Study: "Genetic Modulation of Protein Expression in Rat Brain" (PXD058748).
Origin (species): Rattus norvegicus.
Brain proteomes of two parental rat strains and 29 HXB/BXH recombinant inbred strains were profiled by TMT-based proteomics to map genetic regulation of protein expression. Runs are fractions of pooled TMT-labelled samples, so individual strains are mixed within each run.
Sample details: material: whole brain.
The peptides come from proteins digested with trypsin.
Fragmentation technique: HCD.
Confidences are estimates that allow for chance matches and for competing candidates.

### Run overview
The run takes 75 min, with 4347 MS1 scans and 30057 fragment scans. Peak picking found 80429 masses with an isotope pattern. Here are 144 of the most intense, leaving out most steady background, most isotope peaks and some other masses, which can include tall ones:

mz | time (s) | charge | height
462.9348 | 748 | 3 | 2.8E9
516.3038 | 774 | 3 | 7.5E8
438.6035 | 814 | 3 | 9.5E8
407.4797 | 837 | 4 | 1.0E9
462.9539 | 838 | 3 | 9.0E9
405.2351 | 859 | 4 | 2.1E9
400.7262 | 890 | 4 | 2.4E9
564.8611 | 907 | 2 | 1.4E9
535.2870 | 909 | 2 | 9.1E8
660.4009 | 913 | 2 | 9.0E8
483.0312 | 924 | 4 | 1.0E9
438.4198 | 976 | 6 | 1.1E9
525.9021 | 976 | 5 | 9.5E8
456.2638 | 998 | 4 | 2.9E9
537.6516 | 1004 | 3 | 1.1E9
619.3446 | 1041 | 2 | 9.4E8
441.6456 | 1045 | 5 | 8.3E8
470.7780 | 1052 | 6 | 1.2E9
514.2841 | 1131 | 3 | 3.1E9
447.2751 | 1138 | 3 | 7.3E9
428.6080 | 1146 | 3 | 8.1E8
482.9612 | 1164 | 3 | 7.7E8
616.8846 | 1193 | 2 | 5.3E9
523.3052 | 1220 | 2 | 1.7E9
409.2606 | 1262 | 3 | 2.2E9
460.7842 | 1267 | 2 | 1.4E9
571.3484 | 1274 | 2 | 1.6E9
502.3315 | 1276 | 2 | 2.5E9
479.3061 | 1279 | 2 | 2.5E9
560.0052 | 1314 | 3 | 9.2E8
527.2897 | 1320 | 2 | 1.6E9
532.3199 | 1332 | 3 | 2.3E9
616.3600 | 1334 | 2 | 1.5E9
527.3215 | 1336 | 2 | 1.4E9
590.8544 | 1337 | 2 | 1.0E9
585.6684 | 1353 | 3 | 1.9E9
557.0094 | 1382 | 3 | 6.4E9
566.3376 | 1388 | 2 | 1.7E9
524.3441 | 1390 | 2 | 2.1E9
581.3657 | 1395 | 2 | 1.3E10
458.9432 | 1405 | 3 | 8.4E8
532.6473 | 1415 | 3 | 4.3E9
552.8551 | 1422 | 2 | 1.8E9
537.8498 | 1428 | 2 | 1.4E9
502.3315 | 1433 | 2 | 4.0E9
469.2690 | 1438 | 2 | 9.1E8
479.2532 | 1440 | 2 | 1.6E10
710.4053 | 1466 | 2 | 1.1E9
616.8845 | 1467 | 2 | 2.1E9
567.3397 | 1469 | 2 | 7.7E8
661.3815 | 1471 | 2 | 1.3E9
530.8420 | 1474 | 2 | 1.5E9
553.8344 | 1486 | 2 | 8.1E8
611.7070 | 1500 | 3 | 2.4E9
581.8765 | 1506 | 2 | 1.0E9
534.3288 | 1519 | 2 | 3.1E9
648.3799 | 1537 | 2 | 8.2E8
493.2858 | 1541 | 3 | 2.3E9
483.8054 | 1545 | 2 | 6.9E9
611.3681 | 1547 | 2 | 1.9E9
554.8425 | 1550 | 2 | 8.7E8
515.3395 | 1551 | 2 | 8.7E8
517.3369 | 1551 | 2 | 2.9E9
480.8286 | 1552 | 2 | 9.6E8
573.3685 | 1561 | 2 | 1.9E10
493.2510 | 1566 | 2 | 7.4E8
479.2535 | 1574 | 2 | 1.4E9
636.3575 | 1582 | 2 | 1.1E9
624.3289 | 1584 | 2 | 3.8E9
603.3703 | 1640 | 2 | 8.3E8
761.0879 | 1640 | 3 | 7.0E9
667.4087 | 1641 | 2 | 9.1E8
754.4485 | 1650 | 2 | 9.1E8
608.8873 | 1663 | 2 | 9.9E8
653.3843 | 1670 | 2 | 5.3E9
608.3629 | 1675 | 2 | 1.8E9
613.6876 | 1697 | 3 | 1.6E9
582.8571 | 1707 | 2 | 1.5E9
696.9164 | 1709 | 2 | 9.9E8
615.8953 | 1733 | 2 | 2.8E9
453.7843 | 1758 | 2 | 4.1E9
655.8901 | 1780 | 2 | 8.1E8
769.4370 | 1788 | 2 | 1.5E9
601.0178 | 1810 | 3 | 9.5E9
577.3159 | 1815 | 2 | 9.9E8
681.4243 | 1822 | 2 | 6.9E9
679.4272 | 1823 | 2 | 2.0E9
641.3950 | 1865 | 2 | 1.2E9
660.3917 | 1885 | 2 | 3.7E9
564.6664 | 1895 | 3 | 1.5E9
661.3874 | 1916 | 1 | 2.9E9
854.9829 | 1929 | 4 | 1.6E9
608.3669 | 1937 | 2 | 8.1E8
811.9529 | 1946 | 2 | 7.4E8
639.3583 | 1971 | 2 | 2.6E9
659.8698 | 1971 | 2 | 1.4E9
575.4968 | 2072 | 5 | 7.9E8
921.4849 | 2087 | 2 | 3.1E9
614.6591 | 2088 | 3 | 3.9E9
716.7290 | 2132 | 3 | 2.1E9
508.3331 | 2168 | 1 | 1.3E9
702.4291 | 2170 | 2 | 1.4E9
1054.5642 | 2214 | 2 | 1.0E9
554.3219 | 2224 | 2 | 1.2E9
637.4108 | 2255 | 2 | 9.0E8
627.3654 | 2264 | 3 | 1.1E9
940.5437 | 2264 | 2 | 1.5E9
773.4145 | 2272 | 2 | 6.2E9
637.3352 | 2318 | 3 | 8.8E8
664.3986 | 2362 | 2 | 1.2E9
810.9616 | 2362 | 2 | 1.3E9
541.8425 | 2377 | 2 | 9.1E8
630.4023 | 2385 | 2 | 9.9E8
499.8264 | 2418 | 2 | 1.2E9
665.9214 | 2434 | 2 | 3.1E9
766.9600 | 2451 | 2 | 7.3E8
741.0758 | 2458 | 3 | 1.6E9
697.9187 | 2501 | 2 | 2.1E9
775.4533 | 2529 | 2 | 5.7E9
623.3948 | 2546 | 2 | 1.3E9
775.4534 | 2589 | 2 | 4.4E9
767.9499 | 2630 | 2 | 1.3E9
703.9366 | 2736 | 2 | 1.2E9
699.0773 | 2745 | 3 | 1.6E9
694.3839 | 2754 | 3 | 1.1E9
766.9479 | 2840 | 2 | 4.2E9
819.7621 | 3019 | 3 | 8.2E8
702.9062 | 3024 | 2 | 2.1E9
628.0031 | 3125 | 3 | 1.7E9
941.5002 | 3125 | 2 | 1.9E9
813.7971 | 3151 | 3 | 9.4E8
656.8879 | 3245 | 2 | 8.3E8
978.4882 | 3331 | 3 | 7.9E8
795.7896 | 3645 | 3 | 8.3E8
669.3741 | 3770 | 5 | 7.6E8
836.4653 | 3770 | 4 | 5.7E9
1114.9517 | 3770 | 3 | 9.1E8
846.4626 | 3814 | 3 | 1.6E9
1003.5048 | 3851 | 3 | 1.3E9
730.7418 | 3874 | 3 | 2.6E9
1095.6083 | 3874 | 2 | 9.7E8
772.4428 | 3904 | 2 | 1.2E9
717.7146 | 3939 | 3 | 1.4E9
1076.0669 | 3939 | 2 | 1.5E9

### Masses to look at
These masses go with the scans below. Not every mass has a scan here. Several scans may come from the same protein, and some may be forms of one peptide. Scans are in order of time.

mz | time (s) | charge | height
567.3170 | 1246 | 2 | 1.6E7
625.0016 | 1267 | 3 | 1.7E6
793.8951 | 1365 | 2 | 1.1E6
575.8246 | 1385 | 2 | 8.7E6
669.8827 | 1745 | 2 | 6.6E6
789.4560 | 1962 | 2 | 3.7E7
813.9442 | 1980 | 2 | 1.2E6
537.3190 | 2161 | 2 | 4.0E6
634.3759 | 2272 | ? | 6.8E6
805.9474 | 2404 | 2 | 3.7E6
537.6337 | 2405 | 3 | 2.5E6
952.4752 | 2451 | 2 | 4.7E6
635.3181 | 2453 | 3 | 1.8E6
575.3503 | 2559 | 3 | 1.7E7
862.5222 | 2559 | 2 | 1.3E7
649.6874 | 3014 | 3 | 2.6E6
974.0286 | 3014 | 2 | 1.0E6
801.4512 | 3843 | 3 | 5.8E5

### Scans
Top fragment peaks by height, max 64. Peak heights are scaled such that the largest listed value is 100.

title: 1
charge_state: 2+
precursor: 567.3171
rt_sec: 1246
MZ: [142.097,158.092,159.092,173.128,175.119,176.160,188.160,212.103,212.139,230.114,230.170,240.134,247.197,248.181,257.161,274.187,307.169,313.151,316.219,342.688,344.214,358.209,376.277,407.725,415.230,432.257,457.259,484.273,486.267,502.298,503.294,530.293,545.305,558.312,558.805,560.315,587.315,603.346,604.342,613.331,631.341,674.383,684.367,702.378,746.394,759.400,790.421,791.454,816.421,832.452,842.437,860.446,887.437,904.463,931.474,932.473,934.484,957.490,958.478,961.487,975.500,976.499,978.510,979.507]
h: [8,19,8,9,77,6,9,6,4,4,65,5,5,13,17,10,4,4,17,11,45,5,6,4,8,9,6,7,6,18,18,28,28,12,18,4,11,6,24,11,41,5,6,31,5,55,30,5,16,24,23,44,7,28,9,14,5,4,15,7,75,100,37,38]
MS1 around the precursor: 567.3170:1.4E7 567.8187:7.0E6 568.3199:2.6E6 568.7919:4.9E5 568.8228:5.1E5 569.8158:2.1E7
Rank 1: (+229.16)-NWTAGTVR
Posterior probability: 0.99
Source protein: Serine incorporator 5 (Serinc5, Q63175)
Matched peaks:
175.119,y(1)
274.187,y(2)
432.257,y(4)
503.294,y(5)
604.342,y(6)
790.421,y(7)
344.214,b(1)
530.293,b(2)
631.341,b(3)
702.378,b(4)
759.400,b(5)
860.446,b(6)
158.092,y(1)-NH3
257.161,y(2)-NH3
358.209,y(3)-NH3
415.230,y(4)-NH3
486.267,y(5)-NH3
587.315,y(6)-NH3
613.331,b(3)-H2O
684.367,b(4)-H2O
842.437,b(6)-H2O
316.219,a(1)
502.298,a(2)
603.346,a(3)
674.383,a(4)
832.452,a(6)
558.312,prec-H2O²⁺
558.805,prec-NH3²⁺
212.103,int(TAG-H2O)
230.114,int(TAG)
159.092,immonium W
230.170,whole tag

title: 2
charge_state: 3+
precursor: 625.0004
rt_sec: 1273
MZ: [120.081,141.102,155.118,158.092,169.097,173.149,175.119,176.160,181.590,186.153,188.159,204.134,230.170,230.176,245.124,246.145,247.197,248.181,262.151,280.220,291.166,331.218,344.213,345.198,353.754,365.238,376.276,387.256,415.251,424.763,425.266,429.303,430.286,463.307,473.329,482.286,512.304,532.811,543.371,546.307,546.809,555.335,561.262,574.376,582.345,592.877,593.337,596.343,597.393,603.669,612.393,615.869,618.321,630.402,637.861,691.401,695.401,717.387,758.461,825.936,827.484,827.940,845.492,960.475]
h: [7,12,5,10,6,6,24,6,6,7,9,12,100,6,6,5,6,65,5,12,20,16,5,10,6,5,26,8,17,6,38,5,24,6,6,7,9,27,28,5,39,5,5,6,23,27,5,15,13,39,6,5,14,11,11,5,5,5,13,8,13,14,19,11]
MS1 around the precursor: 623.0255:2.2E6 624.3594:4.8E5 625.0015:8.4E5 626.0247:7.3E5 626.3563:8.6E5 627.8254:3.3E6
Rank 1: (+229.16)-K(+229.16)FDNEVM(+15.99)VSSSR
Posterior probability: 0.99
Source protein: 5'-3' exoribonuclease 1 (Xrn1, D4ABN8)
Matched peaks:
175.119,y(1)
262.151,y(2)
425.266,b(3)²⁺
482.286,b(4)²⁺
546.809,b(5)²⁺
596.343,b(6)²⁺
158.092,y(1)-NH3
245.124,y(2)-NH3
618.321,y(6)-CH4SO
717.387,y(7)-CH4SO
960.475,y(9)-CH4SO
603.669,prec-CH4SO³⁺
120.081,immonium F
230.170,whole tag

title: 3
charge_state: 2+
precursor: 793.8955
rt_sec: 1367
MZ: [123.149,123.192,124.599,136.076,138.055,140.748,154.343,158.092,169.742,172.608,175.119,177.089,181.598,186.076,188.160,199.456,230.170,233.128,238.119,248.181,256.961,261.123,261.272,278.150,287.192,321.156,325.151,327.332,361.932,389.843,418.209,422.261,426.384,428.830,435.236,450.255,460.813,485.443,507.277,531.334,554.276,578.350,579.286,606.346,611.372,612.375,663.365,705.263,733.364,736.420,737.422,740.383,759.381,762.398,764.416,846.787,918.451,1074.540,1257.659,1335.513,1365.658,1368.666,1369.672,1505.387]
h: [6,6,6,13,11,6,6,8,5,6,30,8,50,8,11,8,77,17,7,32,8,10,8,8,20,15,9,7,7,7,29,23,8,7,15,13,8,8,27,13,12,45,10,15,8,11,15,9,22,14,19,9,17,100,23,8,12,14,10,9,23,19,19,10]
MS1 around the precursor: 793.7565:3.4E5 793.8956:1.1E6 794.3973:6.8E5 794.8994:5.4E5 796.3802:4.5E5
Rank 1: (+229.16)-GYGVGTPM(+15.99)GSPYR
Posterior probability: 0.99
Source protein: Glutamate receptor ionotropic, kainate 2 (Grik2, P42260)
Matched peaks:
175.119,y(1)
435.236,y(3)
579.286,y(5)
287.192,b(1)
450.255,b(2)
507.277,b(3)
606.346,b(4)
663.365,b(5)
764.416,b(6)
158.092,y(1)-NH3
321.156,y(2)-NH3
418.209,y(3)-NH3
759.381,y(7)-CH4SO
422.261,a(2)
578.350,a(4)
736.420,a(6)
136.076,immonium Y
230.170,whole tag

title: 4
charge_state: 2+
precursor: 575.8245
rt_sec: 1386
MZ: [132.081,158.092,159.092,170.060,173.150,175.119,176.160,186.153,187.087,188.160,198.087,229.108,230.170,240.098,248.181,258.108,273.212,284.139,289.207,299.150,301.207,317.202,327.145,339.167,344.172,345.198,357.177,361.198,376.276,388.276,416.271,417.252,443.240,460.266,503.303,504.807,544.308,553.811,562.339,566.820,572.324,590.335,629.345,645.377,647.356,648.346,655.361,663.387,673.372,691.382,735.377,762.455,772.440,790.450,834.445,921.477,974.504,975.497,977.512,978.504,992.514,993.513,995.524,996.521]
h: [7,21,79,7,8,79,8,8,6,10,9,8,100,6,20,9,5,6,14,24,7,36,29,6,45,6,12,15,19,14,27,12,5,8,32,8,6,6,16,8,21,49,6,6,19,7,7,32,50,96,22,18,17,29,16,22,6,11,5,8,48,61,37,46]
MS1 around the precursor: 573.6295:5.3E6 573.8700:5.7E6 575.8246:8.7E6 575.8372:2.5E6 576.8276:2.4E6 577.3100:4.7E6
Rank 1: (+229.16)-SVSSTVWR
Posterior probability: 0.99
Source protein: G protein regulated inducer of neurite outgrowth 2 (Gprin2, D3ZH78)
Matched peaks:
175.119,y(1)
361.198,y(2)
460.266,y(3)
648.346,y(5)
735.377,y(6)
834.445,y(7)
317.202,b(1)
416.271,b(2)
503.303,b(3)
590.335,b(4)
691.382,b(5)
790.450,b(6)
158.092,y(1)-NH3
344.172,y(2)-NH3
443.240,y(3)-NH3
572.324,b(4)-H2O
673.372,b(5)-H2O
772.440,b(6)-H2O
289.207,a(1)
388.276,a(2)
562.339,a(4)
663.387,a(5)
762.455,a(6)
566.820,prec-H2O²⁺
159.092,immonium W
230.170,whole tag

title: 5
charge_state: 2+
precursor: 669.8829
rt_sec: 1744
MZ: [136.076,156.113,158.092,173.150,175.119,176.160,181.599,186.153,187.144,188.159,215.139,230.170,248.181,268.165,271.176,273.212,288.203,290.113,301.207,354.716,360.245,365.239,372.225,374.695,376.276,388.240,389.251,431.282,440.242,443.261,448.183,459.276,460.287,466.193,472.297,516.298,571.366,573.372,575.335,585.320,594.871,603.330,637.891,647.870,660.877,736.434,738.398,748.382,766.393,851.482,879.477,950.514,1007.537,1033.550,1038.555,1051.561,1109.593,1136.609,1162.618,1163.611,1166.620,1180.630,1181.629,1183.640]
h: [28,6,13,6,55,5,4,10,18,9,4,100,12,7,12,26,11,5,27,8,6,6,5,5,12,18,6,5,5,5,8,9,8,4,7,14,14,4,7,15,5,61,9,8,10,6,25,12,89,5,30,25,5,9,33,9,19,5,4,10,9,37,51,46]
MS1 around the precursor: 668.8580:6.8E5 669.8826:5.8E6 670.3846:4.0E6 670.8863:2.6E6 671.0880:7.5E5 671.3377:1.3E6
Rank 1: (+229.16)-ASAGSYIATIR
Posterior probability: 0.99
Source protein: Proteasome subunit beta type-8 (Psmb8, P28064)
Matched peaks:
175.119,y(1)
288.203,y(2)
389.251,y(3)
460.287,y(4)
573.372,y(5)
736.434,y(6)
1038.555,y(10)
301.207,b(1)
388.240,b(2)
459.276,b(3)
516.298,b(4)
603.330,b(5)
766.393,b(6)
879.477,b(7)
950.514,b(8)
1051.561,b(9)
158.092,y(1)-NH3
271.176,y(2)-NH3
372.225,y(3)-NH3
443.261,y(4)-NH3
585.320,b(5)-H2O
748.382,b(6)-H2O
1033.550,b(9)-H2O
273.212,a(1)
360.245,a(2)
431.282,a(3)
575.335,a(5)
738.398,a(6)
851.482,a(7)
660.877,prec-H2O²⁺
187.144,int(TI-CO)
215.139,int(TI)
136.076,immonium Y
230.170,whole tag

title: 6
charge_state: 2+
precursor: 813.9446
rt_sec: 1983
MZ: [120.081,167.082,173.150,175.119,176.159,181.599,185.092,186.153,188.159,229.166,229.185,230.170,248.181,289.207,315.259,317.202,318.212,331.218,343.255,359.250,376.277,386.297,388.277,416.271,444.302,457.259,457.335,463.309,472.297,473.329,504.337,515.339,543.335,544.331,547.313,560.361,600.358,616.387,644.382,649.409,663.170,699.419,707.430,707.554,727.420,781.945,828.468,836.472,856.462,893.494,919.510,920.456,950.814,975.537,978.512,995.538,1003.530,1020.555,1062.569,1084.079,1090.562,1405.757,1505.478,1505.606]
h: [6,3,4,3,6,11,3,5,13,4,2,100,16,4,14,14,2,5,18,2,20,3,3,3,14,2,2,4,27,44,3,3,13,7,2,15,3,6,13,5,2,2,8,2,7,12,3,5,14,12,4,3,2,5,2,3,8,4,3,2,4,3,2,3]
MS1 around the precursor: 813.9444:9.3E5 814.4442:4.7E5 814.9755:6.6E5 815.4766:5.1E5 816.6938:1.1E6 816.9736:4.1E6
Rank 1: (+229.16)-LEATM(+15.99)EFSPK(+229.16)
Posterior probability: 0.99
Source protein: Integrin subunit alpha D (Itgam, A0A0G2K4L8)
Matched peaks:
376.277,y(1)
473.329,y(2)
560.361,y(3)
707.430,y(4)
836.472,y(5)
343.255,b(1)
472.297,b(2)
543.335,b(3)
644.382,b(4)
920.456,b(6)
359.250,y(1)-NH3
919.510,y(6)-CH4SO
1020.555,y(7)-CH4SO
727.420,b(5)-CH4SO
856.462,b(6)-CH4SO
1003.530,b(7)-CH4SO
1090.562,b(8)-CH4SO
315.259,a(1)
444.302,a(2)
515.339,a(3)
616.387,a(4)
781.945,prec-CH4SO²⁺
120.081,immonium F
230.170,whole tag

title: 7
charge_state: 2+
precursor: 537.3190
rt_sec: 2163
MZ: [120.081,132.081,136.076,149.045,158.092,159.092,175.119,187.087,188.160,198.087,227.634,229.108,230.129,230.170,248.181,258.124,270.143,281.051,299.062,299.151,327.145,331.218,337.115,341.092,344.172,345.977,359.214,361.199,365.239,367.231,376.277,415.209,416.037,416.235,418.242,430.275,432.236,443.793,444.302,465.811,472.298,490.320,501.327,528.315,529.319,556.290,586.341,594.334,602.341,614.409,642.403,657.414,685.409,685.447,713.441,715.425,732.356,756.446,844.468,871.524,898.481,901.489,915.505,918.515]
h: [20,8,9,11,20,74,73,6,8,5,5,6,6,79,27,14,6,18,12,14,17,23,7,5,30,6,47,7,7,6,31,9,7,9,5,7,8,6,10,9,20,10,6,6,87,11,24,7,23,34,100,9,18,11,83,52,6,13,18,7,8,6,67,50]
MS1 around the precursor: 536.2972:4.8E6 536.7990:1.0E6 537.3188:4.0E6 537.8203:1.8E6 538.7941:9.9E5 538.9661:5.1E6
Rank 1: (+229.16)-EIGLAWR
Posterior probability: 0.99
Source protein: protein-tyrosine-phosphatase (Ptprj, A0A0G2JXZ9)
Matched peaks:
175.119,y(1)
361.199,y(2)
432.236,y(3)
602.341,y(5)
715.425,y(6)
359.214,b(1)
472.298,b(2)
529.319,b(3)
642.403,b(4)
713.441,b(5)
158.092,y(1)-NH3
344.172,y(2)-NH3
415.209,y(3)-NH3
331.218,a(1)
444.302,a(2)
501.327,a(3)
614.409,a(4)
685.447,a(5)
528.315,prec-H2O²⁺
230.129,int(AW-CO)
258.124,int(AW)
159.092,immonium W
230.170,whole tag

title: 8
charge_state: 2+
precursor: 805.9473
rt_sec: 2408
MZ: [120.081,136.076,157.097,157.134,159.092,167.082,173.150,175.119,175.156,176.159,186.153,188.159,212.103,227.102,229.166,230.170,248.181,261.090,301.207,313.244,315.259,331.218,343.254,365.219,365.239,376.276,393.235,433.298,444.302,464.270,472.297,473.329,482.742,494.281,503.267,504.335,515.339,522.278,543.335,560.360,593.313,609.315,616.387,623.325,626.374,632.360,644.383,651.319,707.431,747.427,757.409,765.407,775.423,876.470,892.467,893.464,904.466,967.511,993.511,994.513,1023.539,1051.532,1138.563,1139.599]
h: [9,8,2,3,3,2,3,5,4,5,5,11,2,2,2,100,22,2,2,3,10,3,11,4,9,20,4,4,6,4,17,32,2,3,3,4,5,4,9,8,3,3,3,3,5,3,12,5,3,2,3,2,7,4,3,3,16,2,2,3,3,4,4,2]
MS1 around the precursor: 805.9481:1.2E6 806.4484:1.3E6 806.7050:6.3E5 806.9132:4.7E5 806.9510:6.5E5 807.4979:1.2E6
Against scan 6, this peptide measures about 15.99 Da lighter. The peaks in common include scan 6's b(1), b(2), b(3), b(4), y(1), y(2), y(3) and y(4). Moved by the same mass: scan 6's b(6) to 904.466.
Rank 1: (+229.16)-LEATMEFSPK(+229.16)
Posterior probability: 0.99
Source protein: Integrin subunit alpha D (Itgam, A0A0G2K4L8)
Matched peaks:
376.276,y(1)
473.329,y(2)
560.360,y(3)
707.431,y(4)
967.511,y(6)
1139.599,y(8)
343.254,b(1)
472.297,b(2)
543.335,b(3)
644.383,b(4)
775.423,b(5)
904.466,b(6)
1051.532,b(7)
1138.563,b(8)
626.374,b(4)-H2O
757.409,b(5)-H2O
315.259,a(1)
444.302,a(2)
515.339,a(3)
616.387,a(4)
747.427,a(5)
876.470,a(6)
1023.539,a(7)
261.090,int(ME)
120.081,immonium F
230.170,whole tag

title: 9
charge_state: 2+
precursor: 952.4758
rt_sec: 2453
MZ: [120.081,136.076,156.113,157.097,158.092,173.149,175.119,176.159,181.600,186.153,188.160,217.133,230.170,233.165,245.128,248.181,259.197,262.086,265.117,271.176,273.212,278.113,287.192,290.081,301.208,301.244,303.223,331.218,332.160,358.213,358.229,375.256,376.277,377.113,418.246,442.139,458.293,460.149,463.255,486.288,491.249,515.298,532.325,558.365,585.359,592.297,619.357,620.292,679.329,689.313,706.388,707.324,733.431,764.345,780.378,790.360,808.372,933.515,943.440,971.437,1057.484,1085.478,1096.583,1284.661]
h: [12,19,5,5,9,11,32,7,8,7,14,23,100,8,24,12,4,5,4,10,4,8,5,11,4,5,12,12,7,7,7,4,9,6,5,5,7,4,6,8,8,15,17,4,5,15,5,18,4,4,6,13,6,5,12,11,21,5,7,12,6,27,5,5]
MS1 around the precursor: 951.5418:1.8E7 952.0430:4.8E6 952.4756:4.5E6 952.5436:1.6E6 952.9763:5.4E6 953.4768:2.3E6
Rank 1: (+229.16)-TC(+57.02)ESTYNLSSPFLR
Posterior probability: 0.99
Source protein: Proteasome assembly chaperone 1 (Psmg1, A0A8I6A4K6)
Matched peaks:
175.119,y(1)
532.325,y(4)
619.357,y(5)
706.388,y(6)
933.515,y(8)
1096.583,y(9)
1284.661,y(11)
331.218,b(1)
491.249,b(2)
620.292,b(3)
707.324,b(4)
808.372,b(5)
971.437,b(6)
1085.478,b(7)
158.092,y(1)-NH3
271.176,y(2)-NH3
418.246,y(3)-NH3
515.298,y(4)-NH3
689.313,b(4)-H2O
790.360,b(5)-H2O
303.223,a(1)
463.255,a(2)
592.297,a(3)
679.329,a(4)
780.378,a(5)
943.440,a(6)
1057.484,a(7)
217.133,int(PF-CO)
245.128,int(PF)
262.086,int(C(+57.02)E-CO)
265.117,int(TY)
278.113,int(YN)
290.081,int(C(+57.02)E)
332.160,int(SPF)
358.213,int(PFL)
377.113,int(C(+57.02)ES)
120.081,immonium F
136.076,immonium Y
230.170,whole tag

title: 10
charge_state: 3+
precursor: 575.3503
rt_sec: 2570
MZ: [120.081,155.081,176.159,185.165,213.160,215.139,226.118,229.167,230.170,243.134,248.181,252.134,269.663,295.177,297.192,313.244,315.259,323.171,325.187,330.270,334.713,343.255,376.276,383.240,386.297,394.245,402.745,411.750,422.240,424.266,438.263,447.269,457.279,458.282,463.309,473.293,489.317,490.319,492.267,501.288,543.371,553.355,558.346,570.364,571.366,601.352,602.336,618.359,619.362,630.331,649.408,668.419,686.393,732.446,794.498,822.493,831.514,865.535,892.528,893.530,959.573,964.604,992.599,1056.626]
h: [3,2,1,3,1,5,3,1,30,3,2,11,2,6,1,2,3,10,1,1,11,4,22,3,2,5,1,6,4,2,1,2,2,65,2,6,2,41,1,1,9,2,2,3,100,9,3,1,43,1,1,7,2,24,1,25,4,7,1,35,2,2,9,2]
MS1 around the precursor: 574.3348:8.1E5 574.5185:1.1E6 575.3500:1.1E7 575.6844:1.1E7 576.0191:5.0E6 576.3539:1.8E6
Rank 1: (+229.16)-IDIPPGAVLENK(+229.16)
Posterior probability: 0.99
Source protein: UTP--glucose-1-phosphate uridylyltransferase (Ugp2, A0A9K3Y8H8)
Matched peaks:
376.276,y(1)
490.319,y(2)
619.362,y(3)
732.446,y(4)
831.514,y(5)
959.573,y(7)
1056.626,y(8)
343.255,b(1)
458.282,b(2)
571.366,b(3)
668.419,b(4)
822.493,b(6)
893.530,b(7)
992.599,b(8)
473.293,y(2)-NH3
601.352,y(3)-H2O
602.336,y(3)-NH3
553.355,b(3)-H2O
315.259,a(1)
543.371,a(3)
794.498,a(6)
865.535,a(7)
964.604,a(8)
155.081,int(PG)
185.165,int(VL-CO)
213.160,int(VL)
215.139,int(LE-CO)
226.118,int(PGA)
243.134,int(LE)
252.134,int(PPG)
323.171,int(PPGA)
325.187,int(PGAV)
422.240,int(PPGAV)
230.170,whole tag

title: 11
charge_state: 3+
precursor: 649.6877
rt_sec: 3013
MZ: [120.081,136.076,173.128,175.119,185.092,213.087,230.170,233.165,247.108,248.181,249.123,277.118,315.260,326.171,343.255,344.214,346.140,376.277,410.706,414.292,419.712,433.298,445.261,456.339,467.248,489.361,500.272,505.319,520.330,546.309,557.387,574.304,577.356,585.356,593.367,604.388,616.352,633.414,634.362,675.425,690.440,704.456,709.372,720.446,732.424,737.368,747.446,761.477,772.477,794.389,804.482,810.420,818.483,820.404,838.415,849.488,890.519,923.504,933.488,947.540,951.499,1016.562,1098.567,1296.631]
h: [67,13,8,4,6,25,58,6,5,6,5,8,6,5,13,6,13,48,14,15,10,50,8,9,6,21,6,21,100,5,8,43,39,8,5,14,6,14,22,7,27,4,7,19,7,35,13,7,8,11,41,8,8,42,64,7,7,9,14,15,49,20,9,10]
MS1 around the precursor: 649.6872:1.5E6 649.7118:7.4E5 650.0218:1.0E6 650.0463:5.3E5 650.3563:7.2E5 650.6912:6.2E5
Rank 1: (+229.16)-NTEYTLFESISGK(+229.16)
Posterior probability: 0.99
Source protein: Leukemia inhibitory factor receptor (Lifr, O70535)
Matched peaks:
376.277,y(1)
433.298,y(2)
520.330,y(3)
633.414,y(4)
720.446,y(5)
849.488,y(6)
344.214,b(1)
445.261,b(2)
574.304,b(3)
737.368,b(4)
838.415,b(5)
951.499,b(6)
1098.567,b(7)
820.404,b(5)-H2O
933.488,b(6)-H2O
1296.631,b(9)-H2O
546.309,a(3)
709.372,a(4)
810.420,a(5)
923.504,a(6)
249.123,int(FE-CO)
277.118,int(FE)
120.081,immonium F
136.076,immonium Y
230.170,whole tag
Likely co-fragmented peptide: (+229.16)-LAYINPDLALEEK(+229.16)/3 at m/z 649.71, with b(2) 414.292, y(2) 505.319, b(3) 577.356, y(3) 634.362, b(4) 690.440, y(4) 747.446, b(5) 804.482, y(5) 818.483, b(7) 1016.562

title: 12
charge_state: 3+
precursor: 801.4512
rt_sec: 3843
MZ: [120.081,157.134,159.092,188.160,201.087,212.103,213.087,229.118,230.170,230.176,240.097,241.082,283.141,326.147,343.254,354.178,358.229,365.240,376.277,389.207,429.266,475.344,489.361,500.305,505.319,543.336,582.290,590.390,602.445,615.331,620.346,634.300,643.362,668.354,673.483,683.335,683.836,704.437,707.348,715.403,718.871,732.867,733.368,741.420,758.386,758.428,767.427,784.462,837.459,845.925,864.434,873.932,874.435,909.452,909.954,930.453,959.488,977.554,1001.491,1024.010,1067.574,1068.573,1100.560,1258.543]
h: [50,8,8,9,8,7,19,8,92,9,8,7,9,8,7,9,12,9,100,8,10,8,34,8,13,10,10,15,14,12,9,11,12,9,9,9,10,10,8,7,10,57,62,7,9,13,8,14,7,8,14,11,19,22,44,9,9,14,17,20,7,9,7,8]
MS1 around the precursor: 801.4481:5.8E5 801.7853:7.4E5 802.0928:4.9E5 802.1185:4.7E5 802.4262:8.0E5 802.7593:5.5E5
Rank 1: (+229.16)-QQEWEAVVLIPFIDEK(+229.16)
Posterior probability: 0.99
Source protein: 5'-3' exoribonuclease 1 (Xrn1, D4ABN8)
Matched peaks:
376.277,y(1)
505.319,y(2)
620.346,y(3)
977.554,y(6)
358.229,b(1)
615.331,b(3)
930.453,b(5)
1001.491,b(6)
1100.560,b(7)
120.081,immonium F
159.092,immonium W
230.170,whole tag

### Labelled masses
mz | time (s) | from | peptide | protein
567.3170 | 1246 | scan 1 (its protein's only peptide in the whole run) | (+229.16)-NWTAGTVR | Serinc5 (rests on one peptide)
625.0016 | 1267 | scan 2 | (+229.16)-K(+229.16)FDNEVM(+15.99)VSSSR | Xrn1
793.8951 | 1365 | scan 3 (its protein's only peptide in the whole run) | (+229.16)-GYGVGTPM(+15.99)GSPYR | Grik2 (rests on one peptide)
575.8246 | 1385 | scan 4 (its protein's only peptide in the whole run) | (+229.16)-SVSSTVWR | Gprin2 (rests on one peptide)
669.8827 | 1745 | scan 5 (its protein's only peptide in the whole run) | (+229.16)-ASAGSYIATIR | Psmb8 (rests on one peptide)
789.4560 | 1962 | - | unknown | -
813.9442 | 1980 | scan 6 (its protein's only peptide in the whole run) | (+229.16)-LEATM(+15.99)EFSPK(+229.16) | Itgam (rests on one peptide)
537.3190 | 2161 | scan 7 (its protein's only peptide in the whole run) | (+229.16)-EIGLAWR | Ptprj (rests on one peptide)
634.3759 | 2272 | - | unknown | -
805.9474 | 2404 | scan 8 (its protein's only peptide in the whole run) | (+229.16)-LEATMEFSPK(+229.16) | Itgam (rests on one peptide)
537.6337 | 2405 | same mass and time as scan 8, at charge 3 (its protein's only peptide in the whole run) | (+229.16)-LEATMEFSPK(+229.16) | Itgam (rests on one peptide)
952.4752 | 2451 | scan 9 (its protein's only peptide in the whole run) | (+229.16)-TC(+57.02)ESTYNLSSPFLR | Psmg1 (rests on one peptide)
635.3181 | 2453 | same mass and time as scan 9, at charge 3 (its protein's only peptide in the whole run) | (+229.16)-TC(+57.02)ESTYNLSSPFLR | Psmg1 (rests on one peptide)
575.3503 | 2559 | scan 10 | (+229.16)-IDIPPGAVLENK(+229.16) | Ugp2
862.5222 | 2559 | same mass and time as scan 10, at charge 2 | (+229.16)-IDIPPGAVLENK(+229.16) | Ugp2
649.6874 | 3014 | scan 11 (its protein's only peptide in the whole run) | (+229.16)-NTEYTLFESISGK(+229.16) | Lifr (rests on one peptide)
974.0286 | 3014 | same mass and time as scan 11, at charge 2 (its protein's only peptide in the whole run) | (+229.16)-NTEYTLFESISGK(+229.16) | Lifr (rests on one peptide)
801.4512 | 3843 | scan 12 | (+229.16)-QQEWEAVVLIPFIDEK(+229.16) | Xrn1

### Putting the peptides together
- Scans 2 and 12: 2 peptides of 5'-3' exoribonuclease 1 (Xrn1, D4ABN8). These scans cover residues 557-572 and 1416-1427 of its 1719 residues.